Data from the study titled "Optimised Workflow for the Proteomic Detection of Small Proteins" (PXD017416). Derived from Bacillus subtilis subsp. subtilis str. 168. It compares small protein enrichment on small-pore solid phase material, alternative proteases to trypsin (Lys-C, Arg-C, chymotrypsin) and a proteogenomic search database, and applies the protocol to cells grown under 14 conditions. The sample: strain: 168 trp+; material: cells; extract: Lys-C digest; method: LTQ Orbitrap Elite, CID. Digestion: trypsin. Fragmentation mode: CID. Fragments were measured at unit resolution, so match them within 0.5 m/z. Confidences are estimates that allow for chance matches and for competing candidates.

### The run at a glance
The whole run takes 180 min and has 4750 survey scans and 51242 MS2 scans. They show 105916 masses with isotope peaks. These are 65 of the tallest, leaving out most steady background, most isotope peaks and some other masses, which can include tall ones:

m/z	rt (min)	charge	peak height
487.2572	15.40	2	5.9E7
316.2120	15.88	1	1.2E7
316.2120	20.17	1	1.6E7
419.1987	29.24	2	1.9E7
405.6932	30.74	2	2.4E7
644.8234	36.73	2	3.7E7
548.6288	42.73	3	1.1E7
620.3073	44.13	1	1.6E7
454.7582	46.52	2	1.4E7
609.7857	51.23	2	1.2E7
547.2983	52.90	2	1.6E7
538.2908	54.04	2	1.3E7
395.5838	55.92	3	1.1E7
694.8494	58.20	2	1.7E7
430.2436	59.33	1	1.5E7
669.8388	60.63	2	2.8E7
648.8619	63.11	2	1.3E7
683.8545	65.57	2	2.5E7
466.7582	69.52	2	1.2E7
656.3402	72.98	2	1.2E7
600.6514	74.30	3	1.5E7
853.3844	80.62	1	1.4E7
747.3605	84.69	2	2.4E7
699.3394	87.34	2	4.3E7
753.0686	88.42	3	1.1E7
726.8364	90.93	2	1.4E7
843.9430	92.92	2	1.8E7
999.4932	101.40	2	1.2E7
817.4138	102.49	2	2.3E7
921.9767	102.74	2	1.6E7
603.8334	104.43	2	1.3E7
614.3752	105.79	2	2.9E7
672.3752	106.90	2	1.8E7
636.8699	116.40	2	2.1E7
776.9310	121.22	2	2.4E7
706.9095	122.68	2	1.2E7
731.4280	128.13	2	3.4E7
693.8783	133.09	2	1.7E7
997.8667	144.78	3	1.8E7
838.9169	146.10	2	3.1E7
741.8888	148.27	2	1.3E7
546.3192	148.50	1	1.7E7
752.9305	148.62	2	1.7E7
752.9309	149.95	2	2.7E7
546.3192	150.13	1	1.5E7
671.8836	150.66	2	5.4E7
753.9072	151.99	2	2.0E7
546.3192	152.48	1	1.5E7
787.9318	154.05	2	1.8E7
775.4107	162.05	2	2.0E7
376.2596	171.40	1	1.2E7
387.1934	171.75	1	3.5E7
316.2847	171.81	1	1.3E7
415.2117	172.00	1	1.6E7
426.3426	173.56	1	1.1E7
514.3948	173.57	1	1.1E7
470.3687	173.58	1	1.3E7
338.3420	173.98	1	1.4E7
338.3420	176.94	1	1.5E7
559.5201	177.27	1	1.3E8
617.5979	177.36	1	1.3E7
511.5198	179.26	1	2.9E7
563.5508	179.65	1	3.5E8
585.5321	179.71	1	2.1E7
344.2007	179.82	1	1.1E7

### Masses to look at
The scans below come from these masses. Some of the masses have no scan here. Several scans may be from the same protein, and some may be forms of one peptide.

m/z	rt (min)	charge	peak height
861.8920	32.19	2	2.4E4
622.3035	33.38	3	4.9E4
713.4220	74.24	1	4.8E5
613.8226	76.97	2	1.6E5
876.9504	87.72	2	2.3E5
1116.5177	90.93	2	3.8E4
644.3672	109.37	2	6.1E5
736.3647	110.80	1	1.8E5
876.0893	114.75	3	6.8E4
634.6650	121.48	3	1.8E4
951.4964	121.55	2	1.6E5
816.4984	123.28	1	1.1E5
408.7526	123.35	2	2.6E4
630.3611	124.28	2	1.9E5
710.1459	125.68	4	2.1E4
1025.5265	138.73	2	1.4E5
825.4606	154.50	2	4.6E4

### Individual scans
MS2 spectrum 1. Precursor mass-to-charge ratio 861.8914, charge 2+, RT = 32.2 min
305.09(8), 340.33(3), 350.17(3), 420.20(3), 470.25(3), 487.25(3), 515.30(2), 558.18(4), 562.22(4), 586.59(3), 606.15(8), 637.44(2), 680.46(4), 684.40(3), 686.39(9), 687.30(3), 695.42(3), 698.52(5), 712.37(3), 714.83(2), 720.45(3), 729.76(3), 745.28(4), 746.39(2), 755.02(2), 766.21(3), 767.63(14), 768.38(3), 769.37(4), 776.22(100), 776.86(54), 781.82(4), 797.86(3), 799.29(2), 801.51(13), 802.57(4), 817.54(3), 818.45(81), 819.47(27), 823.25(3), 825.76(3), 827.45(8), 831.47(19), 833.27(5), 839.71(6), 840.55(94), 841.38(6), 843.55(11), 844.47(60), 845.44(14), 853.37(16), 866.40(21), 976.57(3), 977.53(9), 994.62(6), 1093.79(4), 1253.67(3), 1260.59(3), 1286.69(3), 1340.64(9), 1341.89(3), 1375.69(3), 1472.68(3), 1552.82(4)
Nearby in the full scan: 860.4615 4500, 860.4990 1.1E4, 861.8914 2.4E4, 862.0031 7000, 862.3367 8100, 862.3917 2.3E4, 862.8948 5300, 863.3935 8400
Ion assignments: 305.09 -> y3, 420.20 -> y4, 606.15 -> y6, 769.37 -> y7, 866.40 -> y8, 994.62 -> y9, 1253.67 -> y11, 1340.64 -> y12, 776.22 -> y14(2+), 470.25 -> b4, 976.57 -> y9-H2O, 977.53 -> y9-NH3, 767.63 -> y14-H2O(2+), 712.37 -> b6-NH3, 1286.69 -> b11-NH3, 1472.68 -> b13-NH3
Rank 1: [+43.0058]-KPNSC[+57.0215]VQPYGEDASK (prob. 0.55) / K[+43.0058]PNSC[+57.0215]VQPYGEDASK (prob. 0.35)
Localization is not certain.
From: SPbeta prophage-derived endonuclease YokF (yokF, O32001) (or a close relative)

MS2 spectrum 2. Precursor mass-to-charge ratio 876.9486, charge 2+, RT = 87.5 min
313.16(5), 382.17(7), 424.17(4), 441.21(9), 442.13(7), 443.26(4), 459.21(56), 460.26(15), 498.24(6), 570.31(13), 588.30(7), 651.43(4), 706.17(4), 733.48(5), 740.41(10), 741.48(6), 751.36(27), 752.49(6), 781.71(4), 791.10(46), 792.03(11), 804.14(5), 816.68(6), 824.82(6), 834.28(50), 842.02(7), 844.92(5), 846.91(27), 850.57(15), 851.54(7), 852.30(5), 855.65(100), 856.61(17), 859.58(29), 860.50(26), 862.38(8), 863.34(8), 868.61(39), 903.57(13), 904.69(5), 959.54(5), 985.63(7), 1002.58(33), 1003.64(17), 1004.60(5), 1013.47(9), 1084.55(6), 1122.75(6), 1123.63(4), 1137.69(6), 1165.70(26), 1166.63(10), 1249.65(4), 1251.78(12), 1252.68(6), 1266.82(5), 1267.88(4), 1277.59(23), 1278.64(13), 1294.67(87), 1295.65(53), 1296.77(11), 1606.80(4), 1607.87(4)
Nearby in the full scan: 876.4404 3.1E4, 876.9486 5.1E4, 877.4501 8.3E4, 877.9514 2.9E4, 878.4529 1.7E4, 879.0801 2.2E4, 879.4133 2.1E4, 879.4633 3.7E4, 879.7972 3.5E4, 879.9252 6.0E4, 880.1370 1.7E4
Ion assignments: 459.21 -> y4, 588.30 -> y5, 751.36 -> y6, 850.57 -> y7, 1013.47 -> y8, 1084.55 -> y9, 706.17 -> y12(2+), 791.10 -> y14(2+), 570.31 -> b5, 740.41 -> b7, 903.57 -> b8, 1002.58 -> b9, 1165.70 -> b10, 1294.67 -> b11, 1606.80 -> b14, 441.21 -> y4-H2O, 733.48 -> y6-H2O, 651.43 -> b6-H2O, 985.63 -> b9-NH3, 1277.59 -> b11-NH3, 1137.69 -> a10, 460.26 -> y4 iso1, 741.48 -> b7 iso1, 752.49 -> y6 iso1, 851.54 -> y7 iso1, 904.69 -> b8 iso1, 1003.64 -> b9 iso1, 1166.63 -> b10 iso1, 1278.64 -> b11-NH3 iso1, 1295.65 -> b11 iso1, 1607.87 -> b14 iso1
Rank 1: [+43.0058]-EGLARVAYVYEPNTK (prob. 0.85)
From: SPbeta prophage-derived endonuclease YokF (yokF, O32001) (or a close relative)

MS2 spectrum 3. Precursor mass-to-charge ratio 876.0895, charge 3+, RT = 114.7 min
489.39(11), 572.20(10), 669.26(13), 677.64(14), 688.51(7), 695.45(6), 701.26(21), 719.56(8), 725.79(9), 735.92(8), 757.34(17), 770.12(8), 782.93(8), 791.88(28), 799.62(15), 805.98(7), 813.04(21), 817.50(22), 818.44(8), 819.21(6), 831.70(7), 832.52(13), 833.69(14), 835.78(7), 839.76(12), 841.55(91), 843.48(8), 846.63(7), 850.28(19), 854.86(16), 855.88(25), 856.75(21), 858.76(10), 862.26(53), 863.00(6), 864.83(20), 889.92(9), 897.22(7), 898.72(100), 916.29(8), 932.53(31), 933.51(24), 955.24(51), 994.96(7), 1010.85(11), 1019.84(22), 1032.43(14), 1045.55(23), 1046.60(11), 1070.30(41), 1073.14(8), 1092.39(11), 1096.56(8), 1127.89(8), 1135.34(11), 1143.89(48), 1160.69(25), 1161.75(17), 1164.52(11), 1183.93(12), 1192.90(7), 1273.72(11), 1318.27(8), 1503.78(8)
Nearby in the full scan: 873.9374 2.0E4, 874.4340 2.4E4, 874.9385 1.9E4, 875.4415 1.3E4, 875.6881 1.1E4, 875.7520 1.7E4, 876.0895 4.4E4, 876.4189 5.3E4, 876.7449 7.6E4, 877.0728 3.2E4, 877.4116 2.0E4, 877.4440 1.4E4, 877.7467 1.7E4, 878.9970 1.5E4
Ion assignments: 688.51 -> y6, 817.50 -> y7, 932.53 -> y8, 1045.55 -> y9, 1160.69 -> y10, 1273.72 -> y11, 1503.78 -> y13, 1164.52 -> y20(2+), 1010.85 -> b8, 677.64 -> b11(2+), 791.88 -> b13(2+), 1092.39 -> b18(2+), 1127.89 -> b19(2+), 818.44 -> y7 iso1, 1046.60 -> y9 iso1, 1161.75 -> y10 iso1
Rank 1: [+43.0058]-KKPLEELELDDLDLDEEDAEPK (prob. 0.35) / K[+43.0058]KPLEELELDDLDLDEEDAEPK (prob. 0.30) / KK[+43.0058]PLEELELDDLDLDEEDAEPK (prob. 0.10)
Localization is not certain.
From: Electron transfer flavoprotein subunit beta (etfB, P94550), if the peptide is right

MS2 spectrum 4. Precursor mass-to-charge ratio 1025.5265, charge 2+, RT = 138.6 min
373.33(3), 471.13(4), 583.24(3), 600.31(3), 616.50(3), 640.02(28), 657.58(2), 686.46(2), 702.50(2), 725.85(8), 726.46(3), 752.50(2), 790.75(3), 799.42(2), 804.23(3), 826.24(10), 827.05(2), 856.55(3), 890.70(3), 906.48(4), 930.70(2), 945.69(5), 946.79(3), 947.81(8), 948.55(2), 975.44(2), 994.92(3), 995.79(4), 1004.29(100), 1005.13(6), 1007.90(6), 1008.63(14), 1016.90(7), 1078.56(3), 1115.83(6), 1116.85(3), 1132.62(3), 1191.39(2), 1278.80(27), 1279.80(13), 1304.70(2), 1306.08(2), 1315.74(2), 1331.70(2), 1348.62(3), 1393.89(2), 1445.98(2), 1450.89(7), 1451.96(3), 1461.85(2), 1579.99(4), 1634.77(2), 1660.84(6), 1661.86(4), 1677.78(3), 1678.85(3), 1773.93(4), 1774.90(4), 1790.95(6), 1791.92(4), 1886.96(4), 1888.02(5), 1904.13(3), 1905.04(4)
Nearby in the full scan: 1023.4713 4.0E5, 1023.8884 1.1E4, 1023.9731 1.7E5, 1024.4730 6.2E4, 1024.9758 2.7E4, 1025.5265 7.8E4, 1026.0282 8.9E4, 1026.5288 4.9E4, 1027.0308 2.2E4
Ion assignments: 373.33 -> y3, 702.50 -> y6, 945.69 -> y8, 1115.83 -> y10, 1278.80 -> y11, 640.02 -> y11(2+), 1393.89 -> y12, 1450.89 -> y13, 725.85 -> y13(2+), 1579.99 -> y14, 790.75 -> y14(2+), 826.24 -> y15(2+), 890.70 -> y16(2+), 947.81 -> y17(2+), 600.31 -> b5, 1348.62 -> b12, 1461.85 -> b13, 1677.78 -> b15, 1790.95 -> b16, 1904.13 -> b17, 583.24 -> b5-NH3, 975.44 -> b9-NH3, 1331.70 -> b12-NH3, 1660.84 -> b15-NH3, 1773.93 -> b16-NH3, 1886.96 -> b17-NH3, 946.79 -> y8 iso1, 1116.85 -> y10 iso1, 1279.80 -> y11 iso1, 1451.96 -> y13 iso1, 1661.86 -> b15-NH3 iso1, 1678.85 -> b15 iso1, 1774.90 -> b16-NH3 iso1, 1791.92 -> b16 iso1, 1888.02 -> b17-NH3 iso1, 1905.04 -> b17 iso1
Rank 1: [+43.0058]-INEAEGDYGLSRLSELIK (prob. 0.85)
From: Putative pre-16S rRNA nuclease (yrrK, O34634)

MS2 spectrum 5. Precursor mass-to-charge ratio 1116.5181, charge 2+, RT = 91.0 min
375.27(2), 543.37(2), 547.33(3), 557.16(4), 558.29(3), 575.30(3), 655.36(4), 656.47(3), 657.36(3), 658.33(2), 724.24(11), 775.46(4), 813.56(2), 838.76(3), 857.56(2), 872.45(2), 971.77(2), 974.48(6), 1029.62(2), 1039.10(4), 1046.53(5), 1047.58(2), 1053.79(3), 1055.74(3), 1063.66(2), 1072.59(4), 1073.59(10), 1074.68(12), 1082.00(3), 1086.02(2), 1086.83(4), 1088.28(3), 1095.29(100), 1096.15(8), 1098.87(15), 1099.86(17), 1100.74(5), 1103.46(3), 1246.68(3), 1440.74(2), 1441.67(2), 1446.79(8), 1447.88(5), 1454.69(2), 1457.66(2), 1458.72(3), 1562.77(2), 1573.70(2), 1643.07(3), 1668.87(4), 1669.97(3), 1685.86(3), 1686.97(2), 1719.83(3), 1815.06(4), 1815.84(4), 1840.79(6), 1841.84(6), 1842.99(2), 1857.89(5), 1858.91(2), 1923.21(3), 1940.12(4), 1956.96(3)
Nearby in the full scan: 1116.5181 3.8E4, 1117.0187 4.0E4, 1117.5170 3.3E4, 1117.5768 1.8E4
Ion assignments: 375.27 -> y3, 547.33 -> y5, 775.46 -> y7, 1046.53 -> y9, 1246.68 -> y11, 1446.79 -> y13, 724.24 -> y13(2+), 1719.83 -> y16, 857.56 -> b8, 1457.66 -> b13, 1685.86 -> b15, 1857.89 -> b17, 1956.96 -> b18, 872.45 -> y8-H2O, 1440.74 -> b13-NH3, 1668.87 -> b15-NH3, 1840.79 -> b17-NH3, 1047.58 -> y9 iso1, 1441.67 -> b13-NH3 iso1, 1447.88 -> y13 iso1, 1669.97 -> b15-NH3 iso1, 1686.97 -> b15 iso1, 1841.84 -> b17-NH3 iso1, 1858.91 -> b17 iso1
Rank 1: [+43.0058]-LEINGTDAEAERDVEGDVEK (prob. 0.40)
From: Electron transfer flavoprotein subunit beta (etfB, P94550), if the peptide is right

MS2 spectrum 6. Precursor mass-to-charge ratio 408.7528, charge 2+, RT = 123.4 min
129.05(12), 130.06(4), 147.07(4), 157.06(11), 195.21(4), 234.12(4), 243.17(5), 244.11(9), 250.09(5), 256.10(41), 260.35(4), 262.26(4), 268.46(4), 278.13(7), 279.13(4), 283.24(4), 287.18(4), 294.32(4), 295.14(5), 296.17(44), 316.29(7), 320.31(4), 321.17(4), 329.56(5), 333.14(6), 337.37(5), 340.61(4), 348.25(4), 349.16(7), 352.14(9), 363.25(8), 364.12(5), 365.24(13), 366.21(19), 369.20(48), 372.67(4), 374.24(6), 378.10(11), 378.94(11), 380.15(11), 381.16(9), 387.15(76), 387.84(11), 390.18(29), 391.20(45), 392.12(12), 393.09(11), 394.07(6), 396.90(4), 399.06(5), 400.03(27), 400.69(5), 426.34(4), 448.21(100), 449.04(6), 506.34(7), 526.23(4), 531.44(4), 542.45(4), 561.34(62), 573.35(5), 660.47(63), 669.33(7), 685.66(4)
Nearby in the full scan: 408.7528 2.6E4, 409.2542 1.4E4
Ion assignments: 147.07 -> y1, 244.11 -> y2, 391.20 -> y3, 448.21 -> y4, 561.34 -> y5, 660.47 -> y6, 157.06 -> b1, 256.10 -> b2, 369.20 -> b3, 426.34 -> b4, 573.35 -> b5, 352.14 -> b3-NH3, 129.05 -> a1 or y1-H2O, 400.03 -> precursor-H2O(2+), 392.12 -> y3 iso1, 449.04 -> y4 iso1
Rank 1: [+43.0058]-IVLGFPK (prob. 0.85)
From: Putative pre-16S rRNA nuclease (yrrK, O34634)

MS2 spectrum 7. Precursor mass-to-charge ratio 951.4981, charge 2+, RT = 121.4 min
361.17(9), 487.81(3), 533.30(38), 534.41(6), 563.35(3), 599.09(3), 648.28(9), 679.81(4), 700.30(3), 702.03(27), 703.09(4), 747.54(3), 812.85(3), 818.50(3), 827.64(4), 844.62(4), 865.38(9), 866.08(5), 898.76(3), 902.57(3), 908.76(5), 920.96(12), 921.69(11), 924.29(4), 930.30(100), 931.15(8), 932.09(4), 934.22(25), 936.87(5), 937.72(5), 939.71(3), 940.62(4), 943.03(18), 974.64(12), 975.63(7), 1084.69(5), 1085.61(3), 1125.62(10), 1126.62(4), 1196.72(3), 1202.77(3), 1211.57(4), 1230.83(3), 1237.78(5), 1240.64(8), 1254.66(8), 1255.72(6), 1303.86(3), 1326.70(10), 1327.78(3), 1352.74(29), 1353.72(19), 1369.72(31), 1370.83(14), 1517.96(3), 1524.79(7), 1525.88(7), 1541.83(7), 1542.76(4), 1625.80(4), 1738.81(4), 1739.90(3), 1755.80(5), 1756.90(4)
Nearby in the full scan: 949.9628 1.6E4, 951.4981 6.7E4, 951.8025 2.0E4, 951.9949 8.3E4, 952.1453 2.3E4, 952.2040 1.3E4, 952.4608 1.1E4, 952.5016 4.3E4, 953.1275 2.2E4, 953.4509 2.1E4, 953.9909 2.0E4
Ion assignments: 361.17 -> y3, 533.30 -> y5, 648.28 -> y6, 747.54 -> y7, 818.50 -> y8, 974.64 -> y9, 487.81 -> y9(2+), 1202.77 -> y11, 702.03 -> y13(2+), 865.38 -> y16(2+), 700.30 -> b6, 1084.69 -> b9, 1254.66 -> b11, 1369.72 -> b12, 1541.83 -> b14, 1755.80 -> b16, 1237.78 -> b11-NH3, 1352.74 -> b12-NH3, 1524.79 -> b14-NH3, 1625.80 -> b15-NH3, 1738.81 -> b16-NH3, 534.41 -> y5 iso1, 975.63 -> y9 iso1, 1085.61 -> b9 iso1, 1255.72 -> b11 iso1, 1353.72 -> b12-NH3 iso1, 1370.83 -> b12 iso1, 1525.88 -> b14-NH3 iso1, 1542.76 -> b14 iso1, 1739.90 -> b16-NH3 iso1, 1756.90 -> b16 iso1
Rank 1: [+43.0058]-ELVDVTLDRAVDGDTIK (prob. 0.90)
From: SPbeta prophage-derived endonuclease YokF (yokF, O32001)

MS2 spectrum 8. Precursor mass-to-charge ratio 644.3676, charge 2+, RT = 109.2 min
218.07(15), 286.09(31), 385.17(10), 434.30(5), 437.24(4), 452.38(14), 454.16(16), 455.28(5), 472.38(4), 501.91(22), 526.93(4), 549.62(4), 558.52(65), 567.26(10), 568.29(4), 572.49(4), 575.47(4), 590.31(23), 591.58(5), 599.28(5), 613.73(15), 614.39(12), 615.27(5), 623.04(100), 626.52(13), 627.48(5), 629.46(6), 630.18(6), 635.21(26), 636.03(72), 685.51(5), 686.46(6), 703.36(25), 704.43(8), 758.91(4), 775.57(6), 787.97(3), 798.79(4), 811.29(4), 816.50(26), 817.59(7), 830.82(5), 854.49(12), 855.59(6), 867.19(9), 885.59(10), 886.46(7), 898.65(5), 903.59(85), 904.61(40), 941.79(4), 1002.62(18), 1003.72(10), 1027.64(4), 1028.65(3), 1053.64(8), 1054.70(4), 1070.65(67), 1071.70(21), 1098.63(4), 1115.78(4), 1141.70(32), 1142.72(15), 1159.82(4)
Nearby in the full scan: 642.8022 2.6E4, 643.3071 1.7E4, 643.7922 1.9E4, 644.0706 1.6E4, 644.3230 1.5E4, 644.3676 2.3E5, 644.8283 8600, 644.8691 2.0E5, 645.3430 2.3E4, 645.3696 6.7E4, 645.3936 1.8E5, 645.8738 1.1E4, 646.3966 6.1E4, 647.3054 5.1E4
Ion assignments: 218.07 -> y2, 434.30 -> y4, 590.31 -> y5, 703.36 -> y6, 816.50 -> y7, 903.59 -> y8, 452.38 -> y8(2+), 1002.62 -> y9, 501.91 -> y9(2+), 1115.78 -> y10, 558.52 -> y10(2+), 286.09 -> b2, 385.17 -> b3, 472.38 -> b4, 854.49 -> b7, 1070.65 -> b9, 1141.70 -> b10, 685.51 -> y6-H2O, 686.46 -> y6-NH3, 885.59 -> y8-H2O, 1098.63 -> y10-NH3, 454.16 -> b4-H2O, 567.26 -> b5-H2O, 1053.64 -> b9-NH3, 635.21 -> precursor-H2O(2+), 455.28 -> b4-H2O iso1, 704.43 -> y6 iso1, 817.59 -> y7 iso1, 855.59 -> b7 iso1, 904.61 -> y8 iso1, 1003.72 -> y9 iso1, 1054.70 -> b9-NH3 iso1, 1071.70 -> b9 iso1, 1142.72 -> b10 iso1
Rank 1: [+43.0058]-ELVSLLRSEAK (prob. 0.90)
From: Electron transfer flavoprotein subunit beta (etfB, P94550)

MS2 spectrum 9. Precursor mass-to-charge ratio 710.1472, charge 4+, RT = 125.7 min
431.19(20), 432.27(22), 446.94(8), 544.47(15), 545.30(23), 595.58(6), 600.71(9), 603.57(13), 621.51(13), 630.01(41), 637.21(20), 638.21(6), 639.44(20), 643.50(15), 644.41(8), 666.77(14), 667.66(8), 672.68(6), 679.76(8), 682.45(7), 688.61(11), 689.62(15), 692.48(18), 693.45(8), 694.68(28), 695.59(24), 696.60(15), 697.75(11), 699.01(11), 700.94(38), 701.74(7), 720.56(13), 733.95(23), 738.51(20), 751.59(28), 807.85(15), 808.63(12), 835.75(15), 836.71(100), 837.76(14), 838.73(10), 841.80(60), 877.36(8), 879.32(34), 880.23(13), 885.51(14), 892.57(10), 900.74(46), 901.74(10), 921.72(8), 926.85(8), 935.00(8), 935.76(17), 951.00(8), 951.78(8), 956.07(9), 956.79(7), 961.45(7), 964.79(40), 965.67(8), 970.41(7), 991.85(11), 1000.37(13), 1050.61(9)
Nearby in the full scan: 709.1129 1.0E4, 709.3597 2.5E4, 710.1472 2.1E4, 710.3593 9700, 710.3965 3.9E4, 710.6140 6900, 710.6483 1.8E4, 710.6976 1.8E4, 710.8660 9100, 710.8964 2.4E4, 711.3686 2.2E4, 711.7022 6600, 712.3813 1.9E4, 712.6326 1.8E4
Ion assignments: 545.30 -> y5, 630.01 -> y11(2+), 751.59 -> y13(2+), 836.71 -> y15(2+), 900.74 -> y16(2+), 964.79 -> y17(2+), 1000.37 -> y18(2+), 1050.61 -> y19(2+), 700.94 -> y19(3+), 841.80 -> y23(3+), 879.32 -> y24(3+), 639.44 -> b6, 738.51 -> b7, 720.56 -> b7-H2O, 892.57 -> b9-H2O
Rank 1: TTLPLLVTAQQGLNEPRYPSLPGIMK (prob. 0.99)
From: Electron transfer flavoprotein subunit beta (etfB, P94550)

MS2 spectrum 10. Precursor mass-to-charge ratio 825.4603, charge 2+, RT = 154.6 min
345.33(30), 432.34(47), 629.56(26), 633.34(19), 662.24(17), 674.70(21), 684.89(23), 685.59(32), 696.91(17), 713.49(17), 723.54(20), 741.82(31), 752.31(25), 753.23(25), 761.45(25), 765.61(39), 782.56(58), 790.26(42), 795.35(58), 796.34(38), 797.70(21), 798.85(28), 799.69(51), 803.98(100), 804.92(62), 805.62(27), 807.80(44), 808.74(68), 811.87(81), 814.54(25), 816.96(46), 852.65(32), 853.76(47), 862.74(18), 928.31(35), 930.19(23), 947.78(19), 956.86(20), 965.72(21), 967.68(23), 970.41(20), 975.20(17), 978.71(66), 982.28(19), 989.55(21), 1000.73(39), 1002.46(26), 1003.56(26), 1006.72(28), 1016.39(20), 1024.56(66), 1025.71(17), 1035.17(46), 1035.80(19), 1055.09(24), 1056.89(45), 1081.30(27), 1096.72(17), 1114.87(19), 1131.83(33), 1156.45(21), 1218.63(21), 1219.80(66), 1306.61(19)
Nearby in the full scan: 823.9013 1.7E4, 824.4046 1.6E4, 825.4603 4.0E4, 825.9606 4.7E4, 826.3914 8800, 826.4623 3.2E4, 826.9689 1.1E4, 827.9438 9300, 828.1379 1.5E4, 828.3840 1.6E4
Ion assignments: nothing assigned
Rank 1: no confident match

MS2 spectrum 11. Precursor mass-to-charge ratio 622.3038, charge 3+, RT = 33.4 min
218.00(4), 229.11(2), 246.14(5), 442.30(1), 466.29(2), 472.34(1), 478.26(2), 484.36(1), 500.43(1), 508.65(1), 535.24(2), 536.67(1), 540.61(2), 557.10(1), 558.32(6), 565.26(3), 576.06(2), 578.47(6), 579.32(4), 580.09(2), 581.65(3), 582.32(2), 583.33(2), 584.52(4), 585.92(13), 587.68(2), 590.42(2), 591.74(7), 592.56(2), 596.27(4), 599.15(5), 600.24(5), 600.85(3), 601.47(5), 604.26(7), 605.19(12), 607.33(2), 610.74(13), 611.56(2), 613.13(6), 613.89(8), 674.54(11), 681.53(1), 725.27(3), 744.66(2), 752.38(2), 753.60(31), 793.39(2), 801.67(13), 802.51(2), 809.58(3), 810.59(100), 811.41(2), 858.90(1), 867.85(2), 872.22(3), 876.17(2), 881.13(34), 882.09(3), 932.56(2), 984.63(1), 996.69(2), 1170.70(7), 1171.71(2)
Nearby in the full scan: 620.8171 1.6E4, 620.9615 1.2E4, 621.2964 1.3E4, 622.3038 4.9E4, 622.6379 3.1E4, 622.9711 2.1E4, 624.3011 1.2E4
Ion assignments: 881.13 -> y8, 596.27 -> y11(2+), 674.54 -> y13(2+), 753.60 -> y15(2+), 810.59 -> y16(2+), 246.14 -> b2, 599.15 -> b6-H2O, 600.24 -> b6-NH3, 801.67 -> y16-H2O(2+) or y16-NH3(2+), 882.09 -> y8 iso1
Rank 1: NMNGTVGPRGEASQTFAK (prob. 0.99)
From: Putative pre-16S rRNA nuclease (yrrK, O34634)

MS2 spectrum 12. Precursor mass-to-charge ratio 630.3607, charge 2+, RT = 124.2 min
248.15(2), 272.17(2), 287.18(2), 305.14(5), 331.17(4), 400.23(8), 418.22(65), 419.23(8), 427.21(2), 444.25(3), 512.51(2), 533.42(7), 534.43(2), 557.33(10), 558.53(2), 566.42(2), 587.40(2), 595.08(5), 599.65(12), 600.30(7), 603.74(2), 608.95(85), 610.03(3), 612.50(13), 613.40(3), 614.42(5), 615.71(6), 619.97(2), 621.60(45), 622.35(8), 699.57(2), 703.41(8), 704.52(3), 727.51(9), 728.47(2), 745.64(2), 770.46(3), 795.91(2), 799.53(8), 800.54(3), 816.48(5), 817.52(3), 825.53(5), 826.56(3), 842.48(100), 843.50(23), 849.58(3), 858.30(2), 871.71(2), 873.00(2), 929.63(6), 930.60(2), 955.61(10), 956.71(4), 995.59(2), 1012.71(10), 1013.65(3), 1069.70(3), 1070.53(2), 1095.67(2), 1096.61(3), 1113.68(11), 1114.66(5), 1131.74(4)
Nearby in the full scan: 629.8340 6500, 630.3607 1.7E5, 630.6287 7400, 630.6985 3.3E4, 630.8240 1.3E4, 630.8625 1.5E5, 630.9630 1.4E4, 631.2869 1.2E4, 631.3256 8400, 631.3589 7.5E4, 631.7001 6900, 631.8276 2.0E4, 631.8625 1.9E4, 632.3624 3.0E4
Ion assignments: 248.15 -> y2, 305.14 -> y3, 418.22 -> y4, 533.42 -> y5, 703.41 -> y7, 816.48 -> y8, 929.63 -> y9, 331.17 -> b2, 444.25 -> b3, 557.33 -> b4, 614.42 -> b5, 727.51 -> b6, 842.48 -> b7, 955.61 -> b8, 1012.71 -> b9, 1113.68 -> b10, 287.18 -> y3-H2O, 799.53 -> y8-NH3, 427.21 -> b3-NH3, 825.53 -> b7-NH3, 995.59 -> b9-NH3, 1095.67 -> b10-H2O, 1096.61 -> b10-NH3, 621.60 -> precursor-H2O(2+), 622.35 -> precursor-NH3(2+), 419.23 -> y4 iso1, 534.43 -> y5 iso1, 558.53 -> b4 iso1, 704.52 -> y7 iso1, 728.47 -> b6 iso1, 800.54 -> y8-NH3 iso1, 817.52 -> y8 iso1, 826.56 -> b7-NH3 iso1, 843.50 -> b7 iso1, 930.60 -> y9 iso1, 956.71 -> b8 iso1, 1013.65 -> b9 iso1, 1114.66 -> b10 iso1
Rank 1: [+43.0058]-MRILGLDLGTK (prob. 0.85)
From: Putative pre-16S rRNA nuclease (yrrK, O34634)

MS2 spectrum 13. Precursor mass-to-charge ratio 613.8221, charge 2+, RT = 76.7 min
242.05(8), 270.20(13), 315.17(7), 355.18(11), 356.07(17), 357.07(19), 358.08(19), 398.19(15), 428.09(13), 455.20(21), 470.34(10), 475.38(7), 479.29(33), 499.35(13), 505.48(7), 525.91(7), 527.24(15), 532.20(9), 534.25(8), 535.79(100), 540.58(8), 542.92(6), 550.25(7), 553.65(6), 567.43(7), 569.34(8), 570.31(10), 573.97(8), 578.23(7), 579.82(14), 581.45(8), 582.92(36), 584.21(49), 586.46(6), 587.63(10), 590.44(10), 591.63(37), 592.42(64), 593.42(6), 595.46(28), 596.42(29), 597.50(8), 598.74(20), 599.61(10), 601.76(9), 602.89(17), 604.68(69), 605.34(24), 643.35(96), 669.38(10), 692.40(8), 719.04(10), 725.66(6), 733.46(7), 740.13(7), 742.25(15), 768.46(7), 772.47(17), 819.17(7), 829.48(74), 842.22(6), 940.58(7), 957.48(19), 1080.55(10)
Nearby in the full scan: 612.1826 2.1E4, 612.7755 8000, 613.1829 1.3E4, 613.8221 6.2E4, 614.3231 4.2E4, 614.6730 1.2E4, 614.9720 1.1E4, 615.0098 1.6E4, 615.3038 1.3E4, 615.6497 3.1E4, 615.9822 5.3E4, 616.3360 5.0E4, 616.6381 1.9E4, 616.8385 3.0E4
Ion assignments: 475.38 -> y4, 643.35 -> y6, 772.47 -> y7, 829.48 -> y8, 957.48 -> y9, 479.29 -> y9(2+), 535.79 -> y10(2+), 270.20 -> b2, 398.19 -> b3, 455.20 -> b4, 584.21 -> b5, 1080.55 -> b10, 940.58 -> y9-NH3, 567.43 -> b5-NH3, 242.05 -> a2, 604.68 -> precursor-H2O(2+)
Rank 1: [+43.0058]-LLQGEPAEQAK (prob. 0.85)
From: Electron transfer flavoprotein subunit beta (etfB, P94550)

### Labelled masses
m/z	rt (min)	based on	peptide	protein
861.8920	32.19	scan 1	[+43.0058]-KPNSC[+57.0215]VQPYGEDASK (site uncertain)	yokF (or a close relative)
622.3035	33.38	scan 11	NMNGTVGPRGEASQTFAK	yrrK
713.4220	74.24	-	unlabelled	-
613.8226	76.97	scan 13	[+43.0058]-LLQGEPAEQAK	etfB
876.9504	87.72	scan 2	[+43.0058]-EGLARVAYVYEPNTK	yokF (or a close relative)
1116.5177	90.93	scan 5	[+43.0058]-LEINGTDAEAERDVEGDVEK (only a guess)	etfB, if the peptide is right
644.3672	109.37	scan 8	[+43.0058]-ELVSLLRSEAK	etfB
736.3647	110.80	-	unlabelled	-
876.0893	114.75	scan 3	[+43.0058]-KKPLEELELDDLDLDEEDAEPK (only a guess)	etfB, if the peptide is right
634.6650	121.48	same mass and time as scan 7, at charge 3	[+43.0058]-ELVDVTLDRAVDGDTIK	yokF
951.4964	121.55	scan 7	[+43.0058]-ELVDVTLDRAVDGDTIK	yokF
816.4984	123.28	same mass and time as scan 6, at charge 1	[+43.0058]-IVLGFPK	yrrK
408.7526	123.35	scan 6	[+43.0058]-IVLGFPK	yrrK
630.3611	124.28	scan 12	[+43.0058]-MRILGLDLGTK	yrrK
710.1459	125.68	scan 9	TTLPLLVTAQQGLNEPRYPSLPGIMK	etfB
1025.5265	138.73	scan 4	[+43.0058]-INEAEGDYGLSRLSELIK	yrrK
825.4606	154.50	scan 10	unlabelled	-

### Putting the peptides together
- Scans 1, 2 and 7: 3 peptides of SPbeta prophage-derived endonuclease YokF (yokF, O32001). These scans cover residues 66-82, 104-118 and 163-177 of its 296 residues. 2 of the peptides could also come from a close relative.
- Scans 4, 6, 11 and 12: 4 peptides of Putative pre-16S rRNA nuclease (yrrK, O34634). These scans cover residues 1-11, 33-50 and 57-81 of its 138 residues.
- Scans 8, 9 and 13: 3 peptides of Electron transfer flavoprotein subunit beta (etfB, P94550). These scans cover residues 168-193 and 234-255 of its 257 residues. Scans 3 and 5 may belong here too.